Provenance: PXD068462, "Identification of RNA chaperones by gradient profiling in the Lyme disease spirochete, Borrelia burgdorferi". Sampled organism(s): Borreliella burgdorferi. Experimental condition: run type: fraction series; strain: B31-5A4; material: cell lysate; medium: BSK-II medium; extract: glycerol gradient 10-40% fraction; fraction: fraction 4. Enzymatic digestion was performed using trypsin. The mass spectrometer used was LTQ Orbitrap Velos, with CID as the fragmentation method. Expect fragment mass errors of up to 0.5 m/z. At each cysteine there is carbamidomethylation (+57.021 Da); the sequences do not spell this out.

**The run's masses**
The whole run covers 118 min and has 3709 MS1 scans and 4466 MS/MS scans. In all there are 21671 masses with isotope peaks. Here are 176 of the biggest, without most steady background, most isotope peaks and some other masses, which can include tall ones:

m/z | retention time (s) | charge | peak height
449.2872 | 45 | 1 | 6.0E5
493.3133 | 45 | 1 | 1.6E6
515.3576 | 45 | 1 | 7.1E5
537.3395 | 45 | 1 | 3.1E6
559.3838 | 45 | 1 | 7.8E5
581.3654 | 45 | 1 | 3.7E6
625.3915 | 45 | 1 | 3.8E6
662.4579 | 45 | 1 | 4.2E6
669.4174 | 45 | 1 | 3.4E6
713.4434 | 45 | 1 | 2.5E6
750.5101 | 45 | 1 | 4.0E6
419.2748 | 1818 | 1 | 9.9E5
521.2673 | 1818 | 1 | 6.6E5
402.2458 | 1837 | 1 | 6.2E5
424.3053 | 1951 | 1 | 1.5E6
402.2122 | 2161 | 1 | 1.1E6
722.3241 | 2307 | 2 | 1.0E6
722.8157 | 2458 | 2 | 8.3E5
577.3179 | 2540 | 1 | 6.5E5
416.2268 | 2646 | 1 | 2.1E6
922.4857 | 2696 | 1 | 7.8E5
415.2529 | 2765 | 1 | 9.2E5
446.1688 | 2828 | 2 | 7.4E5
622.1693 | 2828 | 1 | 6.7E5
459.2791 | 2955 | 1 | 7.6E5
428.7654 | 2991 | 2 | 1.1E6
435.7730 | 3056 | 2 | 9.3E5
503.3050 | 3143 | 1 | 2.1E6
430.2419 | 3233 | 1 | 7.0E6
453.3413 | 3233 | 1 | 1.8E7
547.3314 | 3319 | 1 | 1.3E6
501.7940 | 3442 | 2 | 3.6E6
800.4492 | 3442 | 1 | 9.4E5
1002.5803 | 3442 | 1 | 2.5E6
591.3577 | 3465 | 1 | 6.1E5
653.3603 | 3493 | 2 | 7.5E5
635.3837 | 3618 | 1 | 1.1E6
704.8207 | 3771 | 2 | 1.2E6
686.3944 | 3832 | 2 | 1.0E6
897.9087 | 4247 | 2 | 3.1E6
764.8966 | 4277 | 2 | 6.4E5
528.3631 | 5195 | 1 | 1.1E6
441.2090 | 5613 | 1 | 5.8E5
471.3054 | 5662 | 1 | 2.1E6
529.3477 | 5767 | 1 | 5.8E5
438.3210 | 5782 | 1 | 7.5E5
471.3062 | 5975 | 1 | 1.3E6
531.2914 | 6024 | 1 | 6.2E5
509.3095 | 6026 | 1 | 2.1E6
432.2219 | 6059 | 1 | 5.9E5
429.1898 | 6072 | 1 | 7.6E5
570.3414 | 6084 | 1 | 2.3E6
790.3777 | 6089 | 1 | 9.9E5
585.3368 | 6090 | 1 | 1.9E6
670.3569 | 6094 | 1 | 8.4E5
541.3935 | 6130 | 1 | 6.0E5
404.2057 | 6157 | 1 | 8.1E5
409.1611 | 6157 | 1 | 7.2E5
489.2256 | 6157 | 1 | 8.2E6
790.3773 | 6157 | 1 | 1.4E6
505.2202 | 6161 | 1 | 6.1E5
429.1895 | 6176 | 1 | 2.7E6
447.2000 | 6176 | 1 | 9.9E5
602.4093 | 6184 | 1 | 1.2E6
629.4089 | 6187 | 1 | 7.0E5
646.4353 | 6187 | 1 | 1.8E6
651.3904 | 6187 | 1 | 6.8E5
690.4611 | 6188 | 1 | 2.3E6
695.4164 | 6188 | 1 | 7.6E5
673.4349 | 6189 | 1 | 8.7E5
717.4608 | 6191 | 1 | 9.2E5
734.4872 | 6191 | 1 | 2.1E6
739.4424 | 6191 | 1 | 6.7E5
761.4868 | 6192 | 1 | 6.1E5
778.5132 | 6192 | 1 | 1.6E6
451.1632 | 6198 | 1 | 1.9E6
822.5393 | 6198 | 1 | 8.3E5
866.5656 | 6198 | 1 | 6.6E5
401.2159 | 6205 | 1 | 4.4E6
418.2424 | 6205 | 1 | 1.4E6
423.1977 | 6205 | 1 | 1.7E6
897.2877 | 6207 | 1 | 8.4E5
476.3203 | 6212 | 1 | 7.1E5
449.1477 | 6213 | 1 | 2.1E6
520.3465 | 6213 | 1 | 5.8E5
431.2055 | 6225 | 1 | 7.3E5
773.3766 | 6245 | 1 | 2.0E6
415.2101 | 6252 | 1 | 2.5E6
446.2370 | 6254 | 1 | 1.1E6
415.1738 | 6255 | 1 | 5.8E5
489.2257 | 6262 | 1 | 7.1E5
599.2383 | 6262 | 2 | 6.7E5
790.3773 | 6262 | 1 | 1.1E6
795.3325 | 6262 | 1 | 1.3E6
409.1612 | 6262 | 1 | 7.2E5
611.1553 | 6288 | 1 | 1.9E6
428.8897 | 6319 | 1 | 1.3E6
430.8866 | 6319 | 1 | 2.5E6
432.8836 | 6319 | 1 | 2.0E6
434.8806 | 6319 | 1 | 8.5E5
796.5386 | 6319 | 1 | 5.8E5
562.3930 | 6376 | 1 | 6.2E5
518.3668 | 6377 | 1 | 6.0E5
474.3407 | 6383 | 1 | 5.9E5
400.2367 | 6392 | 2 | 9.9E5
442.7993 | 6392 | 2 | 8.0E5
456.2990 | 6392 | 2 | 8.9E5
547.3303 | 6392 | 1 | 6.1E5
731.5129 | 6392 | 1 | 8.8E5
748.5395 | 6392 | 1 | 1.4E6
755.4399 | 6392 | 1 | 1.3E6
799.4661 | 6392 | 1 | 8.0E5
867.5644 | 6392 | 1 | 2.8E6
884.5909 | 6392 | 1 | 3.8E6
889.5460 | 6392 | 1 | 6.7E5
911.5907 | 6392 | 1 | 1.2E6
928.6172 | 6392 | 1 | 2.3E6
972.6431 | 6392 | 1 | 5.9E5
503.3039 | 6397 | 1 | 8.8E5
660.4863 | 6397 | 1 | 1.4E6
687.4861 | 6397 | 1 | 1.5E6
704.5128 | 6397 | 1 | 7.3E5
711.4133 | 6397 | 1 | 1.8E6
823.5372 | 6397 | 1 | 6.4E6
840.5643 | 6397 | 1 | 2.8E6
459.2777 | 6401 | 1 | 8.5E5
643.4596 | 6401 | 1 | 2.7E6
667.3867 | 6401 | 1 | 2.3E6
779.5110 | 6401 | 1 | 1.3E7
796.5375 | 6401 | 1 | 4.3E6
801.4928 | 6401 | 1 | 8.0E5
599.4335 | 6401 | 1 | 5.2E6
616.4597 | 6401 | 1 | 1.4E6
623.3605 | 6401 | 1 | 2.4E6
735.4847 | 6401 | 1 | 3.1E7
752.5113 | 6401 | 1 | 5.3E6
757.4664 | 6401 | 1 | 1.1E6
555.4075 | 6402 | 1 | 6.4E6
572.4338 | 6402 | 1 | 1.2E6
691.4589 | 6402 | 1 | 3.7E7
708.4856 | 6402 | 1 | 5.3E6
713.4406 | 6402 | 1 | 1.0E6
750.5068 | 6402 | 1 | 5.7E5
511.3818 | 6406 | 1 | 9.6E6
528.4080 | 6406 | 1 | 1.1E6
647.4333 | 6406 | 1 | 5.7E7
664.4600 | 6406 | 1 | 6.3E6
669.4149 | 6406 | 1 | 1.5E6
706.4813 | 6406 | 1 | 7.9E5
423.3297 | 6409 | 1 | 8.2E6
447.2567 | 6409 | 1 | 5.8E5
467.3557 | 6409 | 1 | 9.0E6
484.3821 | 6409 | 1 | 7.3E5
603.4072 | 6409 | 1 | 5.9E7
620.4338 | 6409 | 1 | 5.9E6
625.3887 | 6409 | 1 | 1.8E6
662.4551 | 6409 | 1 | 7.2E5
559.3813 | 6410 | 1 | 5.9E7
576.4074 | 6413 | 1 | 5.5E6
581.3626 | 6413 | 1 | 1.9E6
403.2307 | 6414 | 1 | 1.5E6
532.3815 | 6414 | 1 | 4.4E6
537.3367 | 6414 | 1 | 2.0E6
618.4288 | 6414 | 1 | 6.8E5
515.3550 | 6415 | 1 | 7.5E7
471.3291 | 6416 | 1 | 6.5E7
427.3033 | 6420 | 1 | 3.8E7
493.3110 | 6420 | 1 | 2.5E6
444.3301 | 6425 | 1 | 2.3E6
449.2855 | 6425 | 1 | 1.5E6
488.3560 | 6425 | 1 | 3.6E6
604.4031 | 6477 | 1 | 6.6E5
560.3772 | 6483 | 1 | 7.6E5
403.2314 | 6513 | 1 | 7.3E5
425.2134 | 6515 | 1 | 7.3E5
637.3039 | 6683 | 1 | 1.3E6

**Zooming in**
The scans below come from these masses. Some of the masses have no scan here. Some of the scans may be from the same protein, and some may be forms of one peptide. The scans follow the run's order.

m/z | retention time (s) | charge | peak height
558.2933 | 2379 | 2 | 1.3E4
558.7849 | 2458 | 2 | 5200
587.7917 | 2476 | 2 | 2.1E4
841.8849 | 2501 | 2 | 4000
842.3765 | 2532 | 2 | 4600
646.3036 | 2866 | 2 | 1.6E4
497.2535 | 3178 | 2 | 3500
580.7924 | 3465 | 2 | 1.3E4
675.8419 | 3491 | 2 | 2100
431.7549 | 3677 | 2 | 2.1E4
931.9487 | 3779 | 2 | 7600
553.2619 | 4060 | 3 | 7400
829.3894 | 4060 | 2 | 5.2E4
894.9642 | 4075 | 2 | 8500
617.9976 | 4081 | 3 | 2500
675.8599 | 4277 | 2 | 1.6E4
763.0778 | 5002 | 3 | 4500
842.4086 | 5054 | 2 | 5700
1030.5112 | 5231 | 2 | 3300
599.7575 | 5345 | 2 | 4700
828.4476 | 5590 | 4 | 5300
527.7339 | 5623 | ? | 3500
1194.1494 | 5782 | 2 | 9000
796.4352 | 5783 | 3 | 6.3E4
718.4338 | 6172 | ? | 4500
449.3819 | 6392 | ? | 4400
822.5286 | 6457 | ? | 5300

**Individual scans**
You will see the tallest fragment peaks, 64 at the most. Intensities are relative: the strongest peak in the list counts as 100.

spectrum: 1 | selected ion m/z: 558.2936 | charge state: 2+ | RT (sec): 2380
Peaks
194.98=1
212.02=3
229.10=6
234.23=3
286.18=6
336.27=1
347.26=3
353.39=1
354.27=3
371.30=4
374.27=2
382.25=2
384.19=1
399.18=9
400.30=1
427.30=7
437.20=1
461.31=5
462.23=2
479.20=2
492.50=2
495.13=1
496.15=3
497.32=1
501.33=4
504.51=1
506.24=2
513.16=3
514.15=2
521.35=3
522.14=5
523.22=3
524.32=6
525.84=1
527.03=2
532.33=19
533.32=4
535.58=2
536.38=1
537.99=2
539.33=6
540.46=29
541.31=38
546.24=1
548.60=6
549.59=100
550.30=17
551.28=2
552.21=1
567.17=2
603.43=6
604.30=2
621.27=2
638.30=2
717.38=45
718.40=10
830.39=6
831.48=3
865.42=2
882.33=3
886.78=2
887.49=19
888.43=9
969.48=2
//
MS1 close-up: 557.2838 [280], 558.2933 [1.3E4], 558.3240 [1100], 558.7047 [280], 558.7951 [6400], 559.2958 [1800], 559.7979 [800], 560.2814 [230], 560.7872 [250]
Interpretation: NNGINAANLSK
Posterior probability: 0.99
Fragment assignments: y2 (234.23), y3 (347.26), y4 (461.31), y5 (532.33), y6 (603.43), y7 (717.38), y8 (830.39), y9 (887.49), y10^2+ (501.33), b2 (229.10), b3 (286.18), b4 (399.18), b5 (513.16), b9 (882.33), b10 (969.48), b2-17 (212.02), b5-17 (496.15), b6-17 (567.17), b7-17 (638.30), b9-17 (865.42), a4 (371.30), precursor-18^2+ (549.59), b4 M+1 (400.30), y5 M+1 (533.32), y6 M+1 (604.30), y7 M+1 (718.40), y8 M+1 (831.48), y9 M+1 (888.43)

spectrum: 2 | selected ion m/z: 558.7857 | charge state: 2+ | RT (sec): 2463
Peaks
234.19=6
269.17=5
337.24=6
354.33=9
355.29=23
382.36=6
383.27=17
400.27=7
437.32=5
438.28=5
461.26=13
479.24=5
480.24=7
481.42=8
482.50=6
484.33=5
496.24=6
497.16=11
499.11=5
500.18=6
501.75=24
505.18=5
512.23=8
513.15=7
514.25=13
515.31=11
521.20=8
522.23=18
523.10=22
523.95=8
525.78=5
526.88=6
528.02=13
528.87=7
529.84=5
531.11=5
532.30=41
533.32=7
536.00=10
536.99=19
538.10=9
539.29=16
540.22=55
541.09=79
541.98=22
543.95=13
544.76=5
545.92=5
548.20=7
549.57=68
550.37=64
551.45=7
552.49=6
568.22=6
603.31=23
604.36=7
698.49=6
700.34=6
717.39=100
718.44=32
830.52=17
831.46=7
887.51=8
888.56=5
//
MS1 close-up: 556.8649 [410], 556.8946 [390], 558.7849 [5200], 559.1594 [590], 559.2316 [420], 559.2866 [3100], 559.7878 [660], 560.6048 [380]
Compared with scan 1, the neutral mass is about 0.98 Da heavier. The peaks in common include that scan's y2, y4, y5, y6, y7, y8, y9 and y10^2+.
Interpretation: NN(+0.98)GINAANLSK
Posterior probability: 0.95
Fragment assignments: y2 (234.19), y4 (461.26), y5 (532.30), y6 (603.31), y7 (717.39), y8 (830.52), y9 (887.51), y10^2+ (501.75), b4 (400.27), b5 (514.25), y7-17 (700.34), b3-18 (269.17), b4-17 (383.27), b5-18 (496.24), b5-17 (497.16), b6-17 (568.22), precursor-18^2+ (549.57), y5 M+1 (533.32), y6 M+1 (604.36), y7 M+1 (718.44), y8 M+1 (831.46), y9 M+1 (888.56)

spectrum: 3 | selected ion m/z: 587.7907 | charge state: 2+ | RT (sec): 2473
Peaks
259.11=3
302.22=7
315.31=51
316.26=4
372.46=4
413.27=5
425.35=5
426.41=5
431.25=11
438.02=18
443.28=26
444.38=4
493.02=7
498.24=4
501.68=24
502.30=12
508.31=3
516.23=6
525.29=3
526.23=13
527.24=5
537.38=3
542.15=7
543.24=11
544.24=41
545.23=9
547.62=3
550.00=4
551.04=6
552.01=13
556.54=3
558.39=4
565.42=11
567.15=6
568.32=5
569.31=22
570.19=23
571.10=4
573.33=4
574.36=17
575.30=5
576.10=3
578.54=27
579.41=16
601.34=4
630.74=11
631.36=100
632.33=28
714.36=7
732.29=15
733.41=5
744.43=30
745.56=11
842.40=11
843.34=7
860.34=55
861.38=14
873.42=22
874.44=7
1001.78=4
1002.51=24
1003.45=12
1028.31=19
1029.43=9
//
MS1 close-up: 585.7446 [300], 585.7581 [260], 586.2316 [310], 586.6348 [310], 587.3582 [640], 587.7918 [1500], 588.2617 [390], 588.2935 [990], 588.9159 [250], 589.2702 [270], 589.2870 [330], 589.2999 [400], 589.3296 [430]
Interpretation: TAEELGMQPAK
Posterior probability: 0.99
Fragment assignments: y3 (315.31), y4 (443.28), y5 (574.36), y6 (631.36), y7 (744.43), y8 (873.42), y9 (1002.51), y9^2+ (501.68), y10^2+ (537.38), b3 (302.22), b4 (431.25), b5 (544.24), b6 (601.34), b7 (732.29), b8 (860.34), y4-18 (425.35), b4-18 (413.27), b5-18 (526.23), b7-18 (714.36), b8-18 (842.40), a6 (573.33), y4 M+1 (444.38), b5-18 M+1 (527.24), b5 M+1 (545.23), y5 M+1 (575.30), y6 M+1 (632.33), b7 M+1 (733.41), y7 M+1 (745.56), b8 M+1 (861.38), y8 M+1 (874.44), y9 M+1 (1003.45)

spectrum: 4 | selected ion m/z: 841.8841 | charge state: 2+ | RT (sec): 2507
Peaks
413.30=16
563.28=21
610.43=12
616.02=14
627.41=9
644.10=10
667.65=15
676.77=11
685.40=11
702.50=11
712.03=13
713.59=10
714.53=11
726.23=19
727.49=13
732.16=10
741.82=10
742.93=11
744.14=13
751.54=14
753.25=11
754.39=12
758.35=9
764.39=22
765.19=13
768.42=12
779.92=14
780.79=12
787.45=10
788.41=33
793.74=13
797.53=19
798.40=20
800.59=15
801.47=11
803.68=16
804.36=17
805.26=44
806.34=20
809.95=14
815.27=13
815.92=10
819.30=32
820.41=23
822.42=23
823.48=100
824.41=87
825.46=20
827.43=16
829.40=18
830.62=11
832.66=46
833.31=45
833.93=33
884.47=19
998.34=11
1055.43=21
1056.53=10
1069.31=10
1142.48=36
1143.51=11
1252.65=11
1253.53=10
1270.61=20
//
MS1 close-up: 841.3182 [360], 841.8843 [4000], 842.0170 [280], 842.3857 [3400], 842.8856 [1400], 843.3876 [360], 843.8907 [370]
Interpretation: ELAVQSGNGTYSDADR
Posterior probability: 0.99
Fragment assignments: y5 (563.28), y6 (726.23), y7 (827.43), y8 (884.47), y9 (998.34), y10 (1055.43), y11 (1142.48), y12 (1270.61), b4 (413.30), b7 (685.40), b6-18 (610.43), precursor-18^2+ (832.66), y10 M+1 (1056.53), y11 M+1 (1143.51)

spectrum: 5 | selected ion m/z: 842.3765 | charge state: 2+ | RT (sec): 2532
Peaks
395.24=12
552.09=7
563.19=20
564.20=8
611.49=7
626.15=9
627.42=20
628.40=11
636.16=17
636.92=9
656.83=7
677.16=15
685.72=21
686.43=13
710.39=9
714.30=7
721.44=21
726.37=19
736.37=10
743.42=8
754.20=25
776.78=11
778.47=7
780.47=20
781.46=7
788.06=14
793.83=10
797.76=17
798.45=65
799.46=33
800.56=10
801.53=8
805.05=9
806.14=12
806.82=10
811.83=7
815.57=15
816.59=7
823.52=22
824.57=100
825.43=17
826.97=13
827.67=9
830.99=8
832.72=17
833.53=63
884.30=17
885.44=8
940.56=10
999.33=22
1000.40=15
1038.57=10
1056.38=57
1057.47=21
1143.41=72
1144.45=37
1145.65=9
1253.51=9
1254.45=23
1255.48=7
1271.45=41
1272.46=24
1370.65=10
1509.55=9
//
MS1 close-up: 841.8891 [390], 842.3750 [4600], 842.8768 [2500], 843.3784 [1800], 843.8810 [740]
Compared with scan 4, the neutral mass is about 0.98 Da heavier. Recurring here: scan 4's y5, y6 and y8.
Interpretation: ELAVQSGN(+0.98)GTYSDADR
Posterior probability: 0.95
Fragment assignments: y5 (563.19), y6 (726.37), y8 (884.30), y9 (999.33), y10 (1056.38), y11 (1143.41), y12 (1271.45), y12^2+ (636.16), y13 (1370.65), y13^2+ (685.72), y14^2+ (721.44), b15 (1509.55), y12-17 (1254.45), b4-18 (395.24), precursor-18^2+ (833.53), y5 M+1 (564.20), y8 M+1 (885.44), y9 M+1 (1000.40), y10 M+1 (1057.47), y11 M+1 (1144.45), y12-17 M+1 (1255.48), y12 M+1 (1272.46)

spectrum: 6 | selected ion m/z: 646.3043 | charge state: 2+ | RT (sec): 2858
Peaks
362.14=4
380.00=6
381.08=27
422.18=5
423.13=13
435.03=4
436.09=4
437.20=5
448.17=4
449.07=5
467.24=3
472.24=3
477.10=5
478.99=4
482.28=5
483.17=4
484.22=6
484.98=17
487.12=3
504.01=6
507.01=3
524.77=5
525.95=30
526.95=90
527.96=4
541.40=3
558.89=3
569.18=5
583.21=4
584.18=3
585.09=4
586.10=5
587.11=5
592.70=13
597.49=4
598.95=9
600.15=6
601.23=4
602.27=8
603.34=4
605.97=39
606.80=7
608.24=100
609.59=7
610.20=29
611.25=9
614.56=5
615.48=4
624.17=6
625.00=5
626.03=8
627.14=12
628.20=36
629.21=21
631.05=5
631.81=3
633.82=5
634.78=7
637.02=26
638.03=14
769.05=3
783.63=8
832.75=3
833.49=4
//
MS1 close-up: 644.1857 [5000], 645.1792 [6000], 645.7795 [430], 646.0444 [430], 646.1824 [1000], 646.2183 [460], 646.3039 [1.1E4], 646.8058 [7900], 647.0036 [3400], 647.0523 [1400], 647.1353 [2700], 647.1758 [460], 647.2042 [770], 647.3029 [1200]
Interpretation: no confident match

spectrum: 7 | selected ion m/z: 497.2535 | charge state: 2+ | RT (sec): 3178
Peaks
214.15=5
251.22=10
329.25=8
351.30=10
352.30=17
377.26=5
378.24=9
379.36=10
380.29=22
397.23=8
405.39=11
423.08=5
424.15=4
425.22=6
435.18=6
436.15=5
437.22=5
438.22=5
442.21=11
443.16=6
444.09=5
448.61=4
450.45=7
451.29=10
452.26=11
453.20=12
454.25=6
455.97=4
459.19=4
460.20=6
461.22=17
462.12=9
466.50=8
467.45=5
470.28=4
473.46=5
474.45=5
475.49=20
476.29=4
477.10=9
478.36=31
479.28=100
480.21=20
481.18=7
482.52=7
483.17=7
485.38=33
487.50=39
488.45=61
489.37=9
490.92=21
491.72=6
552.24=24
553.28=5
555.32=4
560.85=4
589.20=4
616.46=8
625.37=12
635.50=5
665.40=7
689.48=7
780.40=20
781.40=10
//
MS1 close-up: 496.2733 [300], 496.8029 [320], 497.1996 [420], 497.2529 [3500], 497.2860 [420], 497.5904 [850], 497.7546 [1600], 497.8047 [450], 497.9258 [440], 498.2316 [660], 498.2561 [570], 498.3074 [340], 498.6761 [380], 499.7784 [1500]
Interpretation: VNDLFETR
Posterior probability: 0.90
Fragment assignments: y3 (405.39), y4 (552.24), y5 (665.40), y6 (780.40), b2 (214.15), b3 (329.25), b4 (442.21), b5 (589.20), b4-17 (425.22), precursor-18^2+ (488.45), y4 M+1 (553.28), y6 M+1 (781.40)

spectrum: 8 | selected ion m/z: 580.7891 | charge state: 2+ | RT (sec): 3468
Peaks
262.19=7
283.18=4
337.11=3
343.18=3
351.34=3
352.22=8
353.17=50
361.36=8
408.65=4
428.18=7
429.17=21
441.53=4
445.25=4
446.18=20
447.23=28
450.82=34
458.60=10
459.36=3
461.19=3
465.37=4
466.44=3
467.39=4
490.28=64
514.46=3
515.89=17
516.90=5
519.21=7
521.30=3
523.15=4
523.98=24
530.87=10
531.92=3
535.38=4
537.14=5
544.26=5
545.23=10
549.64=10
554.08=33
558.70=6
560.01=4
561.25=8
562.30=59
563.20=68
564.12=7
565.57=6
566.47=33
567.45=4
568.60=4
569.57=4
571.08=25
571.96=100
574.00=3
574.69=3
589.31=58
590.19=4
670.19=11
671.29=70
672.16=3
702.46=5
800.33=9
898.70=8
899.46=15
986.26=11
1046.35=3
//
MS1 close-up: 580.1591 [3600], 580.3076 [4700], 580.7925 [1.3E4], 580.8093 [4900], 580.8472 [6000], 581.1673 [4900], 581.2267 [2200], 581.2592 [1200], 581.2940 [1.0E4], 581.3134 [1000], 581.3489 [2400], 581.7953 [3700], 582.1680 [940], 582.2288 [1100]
Interpretation: NNNTKEERR
Posterior probability: 0.30
Fragment assignments: y4 (589.31), y8 (1046.35), y8^2+ (523.98), b8 (986.26), y4-18 (571.08), y6-18 (800.33), b5-18 (554.08), precursor-18^2+ (571.96), y4 M+1 (590.19)

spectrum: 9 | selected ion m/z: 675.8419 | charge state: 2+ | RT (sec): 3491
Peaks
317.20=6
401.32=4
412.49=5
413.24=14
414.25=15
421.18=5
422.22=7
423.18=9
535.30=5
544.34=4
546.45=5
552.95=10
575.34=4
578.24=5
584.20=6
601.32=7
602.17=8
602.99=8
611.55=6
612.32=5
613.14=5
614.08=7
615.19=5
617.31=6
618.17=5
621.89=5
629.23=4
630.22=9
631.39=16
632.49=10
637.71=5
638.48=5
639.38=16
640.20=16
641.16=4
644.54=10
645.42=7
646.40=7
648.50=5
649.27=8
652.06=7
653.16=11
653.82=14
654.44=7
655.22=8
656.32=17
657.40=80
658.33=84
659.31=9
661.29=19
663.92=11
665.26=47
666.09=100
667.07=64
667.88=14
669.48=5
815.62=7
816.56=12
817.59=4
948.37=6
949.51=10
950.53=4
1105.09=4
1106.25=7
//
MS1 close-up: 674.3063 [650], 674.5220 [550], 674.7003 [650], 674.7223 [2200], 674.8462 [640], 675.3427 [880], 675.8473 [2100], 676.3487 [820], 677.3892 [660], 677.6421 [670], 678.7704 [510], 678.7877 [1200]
Interpretation: no peptide assigned

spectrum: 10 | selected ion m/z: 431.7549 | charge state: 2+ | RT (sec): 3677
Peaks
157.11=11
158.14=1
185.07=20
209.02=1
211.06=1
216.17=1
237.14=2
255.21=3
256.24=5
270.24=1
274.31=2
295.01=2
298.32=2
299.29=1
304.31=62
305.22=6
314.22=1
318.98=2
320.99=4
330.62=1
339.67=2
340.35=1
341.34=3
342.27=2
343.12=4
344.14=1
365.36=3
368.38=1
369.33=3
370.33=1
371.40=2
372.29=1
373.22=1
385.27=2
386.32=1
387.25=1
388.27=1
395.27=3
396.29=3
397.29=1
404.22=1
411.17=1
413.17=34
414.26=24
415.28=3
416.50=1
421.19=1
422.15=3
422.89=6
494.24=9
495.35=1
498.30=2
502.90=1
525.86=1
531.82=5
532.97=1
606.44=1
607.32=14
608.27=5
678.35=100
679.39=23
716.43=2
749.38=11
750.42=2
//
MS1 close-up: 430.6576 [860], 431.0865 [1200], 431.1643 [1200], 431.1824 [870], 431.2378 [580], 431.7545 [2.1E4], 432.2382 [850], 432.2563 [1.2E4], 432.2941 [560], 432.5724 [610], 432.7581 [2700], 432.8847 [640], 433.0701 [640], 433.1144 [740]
Interpretation: LAALEFAK
Posterior probability: 0.99
Fragment assignments: y4 (494.24), y5 (607.32), y5^2+ (304.31), y6 (678.35), y6^2+ (339.67), y7 (749.38), b2 (185.07), b3 (256.24), b4 (369.33), a2 (157.11), precursor-18^2+ (422.89), y4 M+1 (495.35), y5 M+1 (608.27), y6 M+1 (679.39), y7 M+1 (750.42)

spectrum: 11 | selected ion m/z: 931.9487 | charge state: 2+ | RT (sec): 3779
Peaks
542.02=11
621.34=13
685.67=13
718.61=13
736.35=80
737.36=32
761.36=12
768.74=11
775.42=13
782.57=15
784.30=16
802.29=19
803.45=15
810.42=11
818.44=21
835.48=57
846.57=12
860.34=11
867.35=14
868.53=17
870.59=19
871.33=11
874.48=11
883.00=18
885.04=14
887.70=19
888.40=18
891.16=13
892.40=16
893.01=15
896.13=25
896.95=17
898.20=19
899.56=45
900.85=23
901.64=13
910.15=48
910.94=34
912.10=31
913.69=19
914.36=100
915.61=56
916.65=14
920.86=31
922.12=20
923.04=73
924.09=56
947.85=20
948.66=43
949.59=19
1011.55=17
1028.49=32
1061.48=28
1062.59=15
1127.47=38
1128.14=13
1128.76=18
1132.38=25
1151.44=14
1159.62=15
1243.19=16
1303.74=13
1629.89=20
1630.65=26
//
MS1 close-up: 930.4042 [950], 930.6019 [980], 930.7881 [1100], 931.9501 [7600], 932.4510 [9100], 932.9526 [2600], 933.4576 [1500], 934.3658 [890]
Interpretation: DIDSEGNALLVDSSNVSK
Posterior probability: 0.99
Fragment assignments: y6 (621.34), y7 (736.35), y8 (835.48), y9 (948.66), y10 (1061.48), y11 (1132.38), y13 (1303.74), y17^2+ (874.48), b8 (802.29), b9 (915.61), b10 (1028.49), b11 (1127.47), b16 (1629.89), b8-18 (784.30), b10-17 (1011.55), precursor-18^2+ (923.04), y7 M+1 (737.36), b9 M+1 (916.65), y9 M+1 (949.59), y10 M+1 (1062.59)

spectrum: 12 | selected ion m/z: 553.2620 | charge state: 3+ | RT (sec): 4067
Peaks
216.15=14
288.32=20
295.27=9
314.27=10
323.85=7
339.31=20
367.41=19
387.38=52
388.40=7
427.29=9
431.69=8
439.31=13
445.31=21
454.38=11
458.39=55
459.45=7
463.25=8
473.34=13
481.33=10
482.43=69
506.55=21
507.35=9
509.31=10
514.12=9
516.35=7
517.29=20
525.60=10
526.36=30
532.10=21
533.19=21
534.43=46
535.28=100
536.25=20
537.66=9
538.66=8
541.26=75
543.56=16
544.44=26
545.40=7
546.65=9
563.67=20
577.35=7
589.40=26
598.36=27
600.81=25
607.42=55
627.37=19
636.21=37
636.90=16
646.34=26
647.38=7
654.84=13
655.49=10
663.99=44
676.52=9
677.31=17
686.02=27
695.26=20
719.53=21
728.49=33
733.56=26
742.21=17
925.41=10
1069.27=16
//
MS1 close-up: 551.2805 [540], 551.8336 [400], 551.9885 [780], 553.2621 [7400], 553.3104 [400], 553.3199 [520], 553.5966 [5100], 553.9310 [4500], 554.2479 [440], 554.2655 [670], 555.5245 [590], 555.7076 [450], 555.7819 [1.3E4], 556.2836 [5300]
Interpretation: DSELSYTESGMAVLR
Posterior probability: 0.99
Fragment assignments: y2 (288.32), y3 (387.38), y4 (458.39), y5 (589.40), y5^2+ (295.27), y6 (646.34), y6^2+ (323.85), y7^2+ (367.41), y8^2+ (431.69), y9^2+ (482.43), y11^2+ (607.42), y12^2+ (663.99), y13^2+ (728.49), b4 (445.31), b5 (532.10), b6 (695.26), b8 (925.41), b8^2+ (463.25), b10^2+ (535.28), b11^2+ (600.81), b12^2+ (636.21), b13^2+ (686.02), b4-18 (427.29), b8-18^2+ (454.38), b10-18^2+ (526.36), b12-18^2+ (627.37), y7 or b14-18^2+ (733.56), y3 M+1 (388.40), y4 M+1 (459.45), y6 M+1 (647.38)

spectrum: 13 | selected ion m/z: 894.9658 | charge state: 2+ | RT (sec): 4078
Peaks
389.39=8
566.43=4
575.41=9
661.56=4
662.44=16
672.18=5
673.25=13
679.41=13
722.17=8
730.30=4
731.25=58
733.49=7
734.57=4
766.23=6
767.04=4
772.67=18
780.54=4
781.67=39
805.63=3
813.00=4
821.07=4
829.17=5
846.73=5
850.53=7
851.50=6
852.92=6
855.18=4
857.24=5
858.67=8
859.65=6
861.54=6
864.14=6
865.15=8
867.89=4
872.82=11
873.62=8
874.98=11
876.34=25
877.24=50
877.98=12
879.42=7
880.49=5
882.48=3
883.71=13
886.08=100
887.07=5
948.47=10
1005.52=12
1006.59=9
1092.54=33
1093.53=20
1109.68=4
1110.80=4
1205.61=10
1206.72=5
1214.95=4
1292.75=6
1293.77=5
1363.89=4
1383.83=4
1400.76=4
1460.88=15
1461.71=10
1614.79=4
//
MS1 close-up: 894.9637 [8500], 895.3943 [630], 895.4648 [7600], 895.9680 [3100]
Interpretation: INTPASLSGSQASWTLR
Posterior probability: 0.99
Fragment assignments: y3 (389.39), y4 (575.41), y5 (662.44), y6 (733.49), y7 (861.54), y8 (948.47), y9 (1005.52), y10 (1092.54), y11 (1205.61), y12 (1292.75), y14 (1460.88), y14^2+ (731.25), y15^2+ (781.67), b14 (1400.76), b16 (1614.79), y15-18^2+ (772.67), b6-18 (566.43), b7-18 (679.41), b12-18 (1109.68), precursor-18^2+ (886.08), y9 M+1 (1006.59), y10 M+1 (1093.53), y11 M+1 (1206.72), y12 M+1 (1293.77), y14 M+1 (1461.71)

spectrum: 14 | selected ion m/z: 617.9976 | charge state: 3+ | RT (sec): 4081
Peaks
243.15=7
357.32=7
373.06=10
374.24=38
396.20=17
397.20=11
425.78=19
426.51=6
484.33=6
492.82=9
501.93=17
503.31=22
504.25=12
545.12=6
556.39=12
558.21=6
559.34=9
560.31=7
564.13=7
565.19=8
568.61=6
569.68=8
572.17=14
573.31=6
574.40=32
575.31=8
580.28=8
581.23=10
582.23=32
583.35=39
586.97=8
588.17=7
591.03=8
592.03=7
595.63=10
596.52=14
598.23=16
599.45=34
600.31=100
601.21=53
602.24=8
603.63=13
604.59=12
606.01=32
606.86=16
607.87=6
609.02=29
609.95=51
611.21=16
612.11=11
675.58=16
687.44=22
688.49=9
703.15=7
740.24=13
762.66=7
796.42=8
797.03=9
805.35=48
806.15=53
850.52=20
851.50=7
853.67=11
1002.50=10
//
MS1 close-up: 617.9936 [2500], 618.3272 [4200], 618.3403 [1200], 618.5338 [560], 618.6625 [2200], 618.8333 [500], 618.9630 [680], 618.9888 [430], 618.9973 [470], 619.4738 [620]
Interpretation: LESIKNSTEYAIENLK
Posterior probability: 0.90
Fragment assignments: y3 (374.24), y4 (503.31), y6 (687.44), y7 (850.52), y7^2+ (425.78), y14^2+ (805.35), b9 (1002.50), b9^2+ (501.93), b10^2+ (583.35), b12^2+ (675.58), b13^2+ (740.24), b15^2+ (853.67), y3-17 (357.32), b9-18^2+ (492.82), b11-18^2+ (609.95), b10-18^2+ or y15-18^3+ (574.40), y6 M+1 (688.49), y7 M+1 (851.50)

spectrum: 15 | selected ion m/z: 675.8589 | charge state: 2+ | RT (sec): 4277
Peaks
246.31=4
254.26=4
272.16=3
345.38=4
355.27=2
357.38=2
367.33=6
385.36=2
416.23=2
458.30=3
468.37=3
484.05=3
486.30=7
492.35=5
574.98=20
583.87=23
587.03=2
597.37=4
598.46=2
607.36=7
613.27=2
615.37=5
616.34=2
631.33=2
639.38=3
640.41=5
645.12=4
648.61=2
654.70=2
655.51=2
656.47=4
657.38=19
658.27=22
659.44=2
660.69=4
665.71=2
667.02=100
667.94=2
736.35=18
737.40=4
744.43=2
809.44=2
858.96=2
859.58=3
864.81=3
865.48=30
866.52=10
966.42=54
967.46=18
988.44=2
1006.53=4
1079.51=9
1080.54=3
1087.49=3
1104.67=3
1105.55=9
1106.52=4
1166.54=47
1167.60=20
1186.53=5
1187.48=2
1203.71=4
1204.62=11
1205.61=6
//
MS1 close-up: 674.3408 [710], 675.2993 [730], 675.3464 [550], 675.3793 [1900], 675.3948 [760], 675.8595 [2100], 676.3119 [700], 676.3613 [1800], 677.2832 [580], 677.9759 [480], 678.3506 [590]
Interpretation: AISLTEEDFVVK
Posterior probability: 0.99
Fragment assignments: y2 (246.31), y3 (345.38), y4 (492.35), y5 (607.36), y6 (736.35), y7 (865.48), y8 (966.42), y9 (1079.51), y10 (1166.54), y10^2+ (583.87), y11^2+ (640.41), b3 (272.16), b4 (385.36), b5 (486.30), b6 (615.37), b7 (744.43), b9 (1006.53), b10 (1105.55), b11 (1204.62), y10-18^2+ (574.98), b3-18 (254.26), b4-18 (367.33), b5-18 (468.37), b6-18 (597.37), b9-18 (988.44), b10-18 (1087.49), b11-18 (1186.53), a5 (458.30), precursor-18^2+ (667.02), b6-18 M+1 (598.46), b6 M+1 (616.34), y6 M+1 (737.40), y7 M+1 (866.52), y8 M+1 (967.46), y9 M+1 (1080.54), b10 M+1 (1106.52), y10 M+1 (1167.60), b11-18 M+1 (1187.48), b11 M+1 (1205.61)

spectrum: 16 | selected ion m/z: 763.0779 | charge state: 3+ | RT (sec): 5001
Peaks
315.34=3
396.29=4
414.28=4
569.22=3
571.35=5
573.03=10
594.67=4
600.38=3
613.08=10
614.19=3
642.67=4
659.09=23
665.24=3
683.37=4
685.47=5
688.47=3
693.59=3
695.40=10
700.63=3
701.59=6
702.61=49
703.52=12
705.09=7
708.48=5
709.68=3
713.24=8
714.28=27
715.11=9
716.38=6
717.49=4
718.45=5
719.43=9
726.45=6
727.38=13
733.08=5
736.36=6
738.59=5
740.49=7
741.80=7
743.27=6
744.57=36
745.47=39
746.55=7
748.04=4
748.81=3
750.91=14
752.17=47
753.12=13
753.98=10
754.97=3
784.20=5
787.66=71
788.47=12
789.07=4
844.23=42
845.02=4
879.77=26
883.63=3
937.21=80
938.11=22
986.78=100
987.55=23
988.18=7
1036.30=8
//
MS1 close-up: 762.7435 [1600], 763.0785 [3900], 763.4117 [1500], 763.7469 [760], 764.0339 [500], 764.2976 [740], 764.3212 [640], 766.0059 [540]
Interpretation: not identified

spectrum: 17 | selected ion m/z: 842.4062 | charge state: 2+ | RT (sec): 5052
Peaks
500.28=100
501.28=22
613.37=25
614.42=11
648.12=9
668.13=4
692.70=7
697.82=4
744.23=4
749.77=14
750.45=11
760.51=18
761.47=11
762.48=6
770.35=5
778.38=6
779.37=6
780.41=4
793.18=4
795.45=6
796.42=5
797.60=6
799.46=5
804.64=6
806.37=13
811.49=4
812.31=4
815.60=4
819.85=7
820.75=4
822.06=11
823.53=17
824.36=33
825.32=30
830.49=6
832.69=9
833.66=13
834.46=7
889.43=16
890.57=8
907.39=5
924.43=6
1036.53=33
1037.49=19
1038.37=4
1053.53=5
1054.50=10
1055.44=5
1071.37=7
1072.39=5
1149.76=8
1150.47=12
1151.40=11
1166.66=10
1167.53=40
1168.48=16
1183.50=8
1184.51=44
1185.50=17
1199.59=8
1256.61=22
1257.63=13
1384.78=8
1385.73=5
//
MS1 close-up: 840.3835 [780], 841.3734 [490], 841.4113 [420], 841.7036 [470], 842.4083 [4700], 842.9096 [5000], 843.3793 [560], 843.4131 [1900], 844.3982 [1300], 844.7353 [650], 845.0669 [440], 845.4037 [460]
Interpretation: NANQGYFEFLPIDR
Posterior probability: 0.99
Fragment assignments: y4 (500.28), y5 (613.37), y6 (760.51), y7 (889.43), y8 (1036.53), y9 (1199.59), y10 (1256.61), y11 (1384.78), y12^2+ (749.77), b6 (648.12), b7 (795.45), b8 (924.43), b9 (1071.37), b10 (1184.51), b7-17 (778.38), b8-17 (907.39), b9-18 (1053.53), b9-17 (1054.50), b10-17 (1167.53), precursor-18^2+ (833.66), y4 M+1 (501.28), y5 M+1 (614.42), y6 M+1 (761.47), y7 M+1 (890.57), y8 M+1 (1037.49), b9-17 M+1 (1055.44), b9 M+1 (1072.39), b10-17 M+1 (1168.48), b10 M+1 (1185.50), y10 M+1 (1257.63), y11 M+1 (1385.73)

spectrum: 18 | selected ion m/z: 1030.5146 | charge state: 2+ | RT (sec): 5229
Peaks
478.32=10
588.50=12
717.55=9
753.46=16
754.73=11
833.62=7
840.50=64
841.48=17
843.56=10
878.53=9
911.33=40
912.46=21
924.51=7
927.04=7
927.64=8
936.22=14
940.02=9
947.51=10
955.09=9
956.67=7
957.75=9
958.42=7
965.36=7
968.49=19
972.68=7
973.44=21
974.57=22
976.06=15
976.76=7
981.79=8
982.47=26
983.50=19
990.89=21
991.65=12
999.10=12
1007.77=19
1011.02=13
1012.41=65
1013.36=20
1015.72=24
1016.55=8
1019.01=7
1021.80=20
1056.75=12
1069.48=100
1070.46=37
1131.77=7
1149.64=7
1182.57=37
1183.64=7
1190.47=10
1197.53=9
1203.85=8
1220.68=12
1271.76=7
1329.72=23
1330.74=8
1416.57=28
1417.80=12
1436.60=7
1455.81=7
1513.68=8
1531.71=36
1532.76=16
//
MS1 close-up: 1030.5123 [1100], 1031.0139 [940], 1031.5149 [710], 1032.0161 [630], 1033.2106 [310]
Interpretation: TSLNIDSFISAASFQETTK
Posterior probability: 0.99
Fragment assignments: y4 (478.32), y6 (753.46), y7 (840.50), y8 (911.33), y9 (982.47), y10 (1069.48), y11 (1182.57), y12 (1329.72), y13 (1416.57), y14 (1531.71), b8 (878.53), b11 (1149.64), b12 (1220.68), y9-17 (965.36), y14-18 (1513.68), y17-18^2+ (927.64), b9-18 (973.44), b9-17 (974.57), b14-18 (1436.60), precursor-18^2+ (1021.80), y7 M+1 (841.48), y8 M+1 (912.46), y9 M+1 (983.50), y10 M+1 (1070.46), y11 M+1 (1183.64), y12 M+1 (1330.74), y14 M+1 (1532.76)

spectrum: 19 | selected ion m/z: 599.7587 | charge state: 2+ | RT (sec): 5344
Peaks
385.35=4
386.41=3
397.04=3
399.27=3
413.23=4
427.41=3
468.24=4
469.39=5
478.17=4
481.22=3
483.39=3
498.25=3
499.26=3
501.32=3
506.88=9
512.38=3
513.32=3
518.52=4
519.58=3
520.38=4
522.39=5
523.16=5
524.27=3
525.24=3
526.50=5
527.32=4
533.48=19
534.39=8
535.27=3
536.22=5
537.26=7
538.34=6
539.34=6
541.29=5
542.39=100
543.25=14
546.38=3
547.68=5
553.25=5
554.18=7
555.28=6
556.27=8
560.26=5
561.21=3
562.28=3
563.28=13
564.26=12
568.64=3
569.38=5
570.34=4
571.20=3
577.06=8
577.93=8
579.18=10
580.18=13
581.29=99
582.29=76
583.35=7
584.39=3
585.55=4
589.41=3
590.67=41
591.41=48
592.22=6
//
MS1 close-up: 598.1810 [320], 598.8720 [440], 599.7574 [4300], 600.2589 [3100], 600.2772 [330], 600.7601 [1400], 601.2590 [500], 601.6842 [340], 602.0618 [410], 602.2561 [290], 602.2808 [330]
Interpretation: no reliable match

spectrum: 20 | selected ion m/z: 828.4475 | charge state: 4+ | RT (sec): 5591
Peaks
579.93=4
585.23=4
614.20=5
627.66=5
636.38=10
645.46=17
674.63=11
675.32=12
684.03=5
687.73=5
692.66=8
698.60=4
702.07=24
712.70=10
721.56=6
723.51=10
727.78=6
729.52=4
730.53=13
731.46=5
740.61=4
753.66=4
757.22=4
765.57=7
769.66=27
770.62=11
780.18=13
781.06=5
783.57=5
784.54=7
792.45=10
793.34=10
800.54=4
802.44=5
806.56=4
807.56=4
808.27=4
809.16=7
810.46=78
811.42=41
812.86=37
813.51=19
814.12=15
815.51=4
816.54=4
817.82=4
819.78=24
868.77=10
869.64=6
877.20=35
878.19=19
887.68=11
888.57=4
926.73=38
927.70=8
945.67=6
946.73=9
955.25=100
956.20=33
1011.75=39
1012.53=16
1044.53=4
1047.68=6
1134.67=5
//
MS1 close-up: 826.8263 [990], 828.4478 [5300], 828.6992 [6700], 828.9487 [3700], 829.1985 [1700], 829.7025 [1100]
Interpretation: VDTDKEQDISSAIGVQSLPTILFIPVDGKPK
Posterior probability: 0.90
Fragment assignments: y14^2+ (769.66), y15^2+ (812.86), y16^2+ (877.20), y17^2+ (926.73), y18^2+ (955.25), y19^2+ (1011.75), b9 (1044.53), b12^2+ (645.46), b13^2+ (702.07), b14^2+ (730.53), b15^2+ (780.18), b17^2+ (887.68)

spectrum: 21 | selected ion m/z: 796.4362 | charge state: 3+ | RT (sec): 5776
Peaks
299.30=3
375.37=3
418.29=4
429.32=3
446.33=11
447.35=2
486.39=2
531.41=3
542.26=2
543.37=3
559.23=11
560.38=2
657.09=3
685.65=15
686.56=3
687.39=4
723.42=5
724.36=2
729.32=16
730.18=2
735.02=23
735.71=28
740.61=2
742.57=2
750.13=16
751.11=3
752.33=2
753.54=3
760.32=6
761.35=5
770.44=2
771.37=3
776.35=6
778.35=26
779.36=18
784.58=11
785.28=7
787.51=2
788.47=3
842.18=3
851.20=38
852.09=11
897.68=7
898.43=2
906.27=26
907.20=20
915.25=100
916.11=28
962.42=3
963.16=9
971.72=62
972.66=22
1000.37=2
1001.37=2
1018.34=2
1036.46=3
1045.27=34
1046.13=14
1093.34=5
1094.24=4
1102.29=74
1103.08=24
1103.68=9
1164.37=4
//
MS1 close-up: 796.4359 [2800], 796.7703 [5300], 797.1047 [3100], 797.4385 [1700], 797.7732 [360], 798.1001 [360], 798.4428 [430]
Interpretation: AINFIQTTEGNLNEVEKVLVR
Posterior probability: 0.99
Fragment assignments: y4 (486.39), y11^2+ (657.09), y12^2+ (685.65), y13^2+ (750.13), y15^2+ (851.20), y16^2+ (915.25), y18^2+ (1045.27), y19^2+ (1102.29), b3 (299.30), b4 (446.33), b5 (559.23), b6 (687.39), b7 (788.47), y16-18^2+ (906.27), b4-17 (429.32), b7-18 (770.44), b7-17 (771.37), y8 or y17^2+ (971.72), b4 M+1 (447.35), b5 M+1 (560.38)

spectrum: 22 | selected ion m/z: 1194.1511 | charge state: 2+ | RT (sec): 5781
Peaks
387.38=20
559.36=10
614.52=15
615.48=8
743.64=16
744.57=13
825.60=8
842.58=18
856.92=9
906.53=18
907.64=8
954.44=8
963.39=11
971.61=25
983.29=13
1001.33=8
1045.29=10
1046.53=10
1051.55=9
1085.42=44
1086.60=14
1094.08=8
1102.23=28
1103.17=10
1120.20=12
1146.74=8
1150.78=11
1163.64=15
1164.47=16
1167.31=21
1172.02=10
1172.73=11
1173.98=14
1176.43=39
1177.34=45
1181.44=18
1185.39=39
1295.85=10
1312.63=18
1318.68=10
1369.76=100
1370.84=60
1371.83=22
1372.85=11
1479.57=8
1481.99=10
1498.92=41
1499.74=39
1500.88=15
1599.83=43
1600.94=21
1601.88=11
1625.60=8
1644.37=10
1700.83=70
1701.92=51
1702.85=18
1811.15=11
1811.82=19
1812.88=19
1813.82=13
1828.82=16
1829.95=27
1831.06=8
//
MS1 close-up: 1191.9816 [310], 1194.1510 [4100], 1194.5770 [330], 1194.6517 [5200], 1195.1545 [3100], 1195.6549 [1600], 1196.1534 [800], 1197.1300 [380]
The same neutral mass as scan 21, in a different charge state and at about the same time. Recurring here: scan 21's b5, y18^2+ and y19^2+.
Interpretation: AINFIQTTEGNLNEVEKVLVR
Posterior probability: 0.99
Fragment assignments: y3 (387.38), y5 (614.52), y6 (743.64), y7 (842.58), y8 (971.61), y9 (1085.42), y11 (1312.63), y12 (1369.76), y13 (1498.92), y14 (1599.83), y15 (1700.83), y16 (1828.82), y18^2+ (1045.29), y19^2+ (1102.23), b5 (559.36), y7-17 (825.60), b9-17 or b18^2+ (1001.33), precursor-18^2+ (1185.39), y9 M+1 (1086.60), y12 M+1 (1370.84), y13 M+1 (1499.74), y14 M+1 (1600.94), y15 M+1 (1701.92)

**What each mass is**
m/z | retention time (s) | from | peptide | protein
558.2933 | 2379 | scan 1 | NNGINAANLSK | fla
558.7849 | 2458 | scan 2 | NN(+0.98)GINAANLSK | fla
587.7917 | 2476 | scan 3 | TAEELGMQPAK | fla
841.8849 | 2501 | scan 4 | ELAVQSGNGTYSDADR | fla
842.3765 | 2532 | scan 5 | ELAVQSGN(+0.98)GTYSDADR | fla
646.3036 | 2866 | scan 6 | unknown | -
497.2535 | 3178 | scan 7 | VNDLFETR | rpoC
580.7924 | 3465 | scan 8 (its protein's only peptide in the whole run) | NNNTKEERR (only a guess) | BBC01 (A0A0H3C455), if the peptide is right (rests on one peptide)
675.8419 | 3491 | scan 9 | unknown | -
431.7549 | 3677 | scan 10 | LAALEFAK | SIMPL domain-containing protein (O50817)
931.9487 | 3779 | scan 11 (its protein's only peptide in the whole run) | DIDSEGNALLVDSSNVSK | Plasmid cp32-6, possible partition proteins (O68239) (rests on one peptide)
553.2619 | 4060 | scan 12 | DSELSYTESGMAVLR | ssb
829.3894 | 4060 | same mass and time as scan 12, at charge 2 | DSELSYTESGMAVLR | ssb
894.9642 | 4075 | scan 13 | INTPASLSGSQASWTLR | fla
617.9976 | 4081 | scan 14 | LESIKNSTEYAIENLK | a variant or close relative of fla
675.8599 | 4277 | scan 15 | AISLTEEDFVVK | trxA
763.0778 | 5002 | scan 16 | unknown | -
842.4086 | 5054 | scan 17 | NANQGYFEFLPIDR | SIMPL domain-containing protein (O50817)
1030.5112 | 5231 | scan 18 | TSLNIDSFISAASFQETTK | rpoC
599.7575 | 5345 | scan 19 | unknown | -
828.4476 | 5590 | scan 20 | VDTDKEQDISSAIGVQSLPTILFIPVDGKPK | trxA
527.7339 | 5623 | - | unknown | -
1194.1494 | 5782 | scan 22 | AINFIQTTEGNLNEVEKVLVR | fla
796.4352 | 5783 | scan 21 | AINFIQTTEGNLNEVEKVLVR | fla
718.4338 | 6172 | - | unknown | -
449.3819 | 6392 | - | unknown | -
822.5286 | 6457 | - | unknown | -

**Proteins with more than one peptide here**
- Scans 1, 2, 3, 4, 5, 13, 14, 21 and 22: 6 peptides of Flagellar filament 41 kDa core protein (fla, P11089) or of its close relatives.
- Scans 7 and 18: 2 peptides of DNA-directed RNA polymerase subunit beta' (rpoC, O51349). These scans cover residues 1140-1147 and 1310-1328 of its 1377 residues.
- Scans 10 and 17: 2 peptides of SIMPL domain-containing protein (BB_K13, O50817). These scans cover residues 176-183 and 194-207 of its 231 residues.
- Scans 15 and 20: 2 peptides of Thioredoxin (trxA, O51088). These scans cover residues 2-13 and 66-96 of its 117 residues.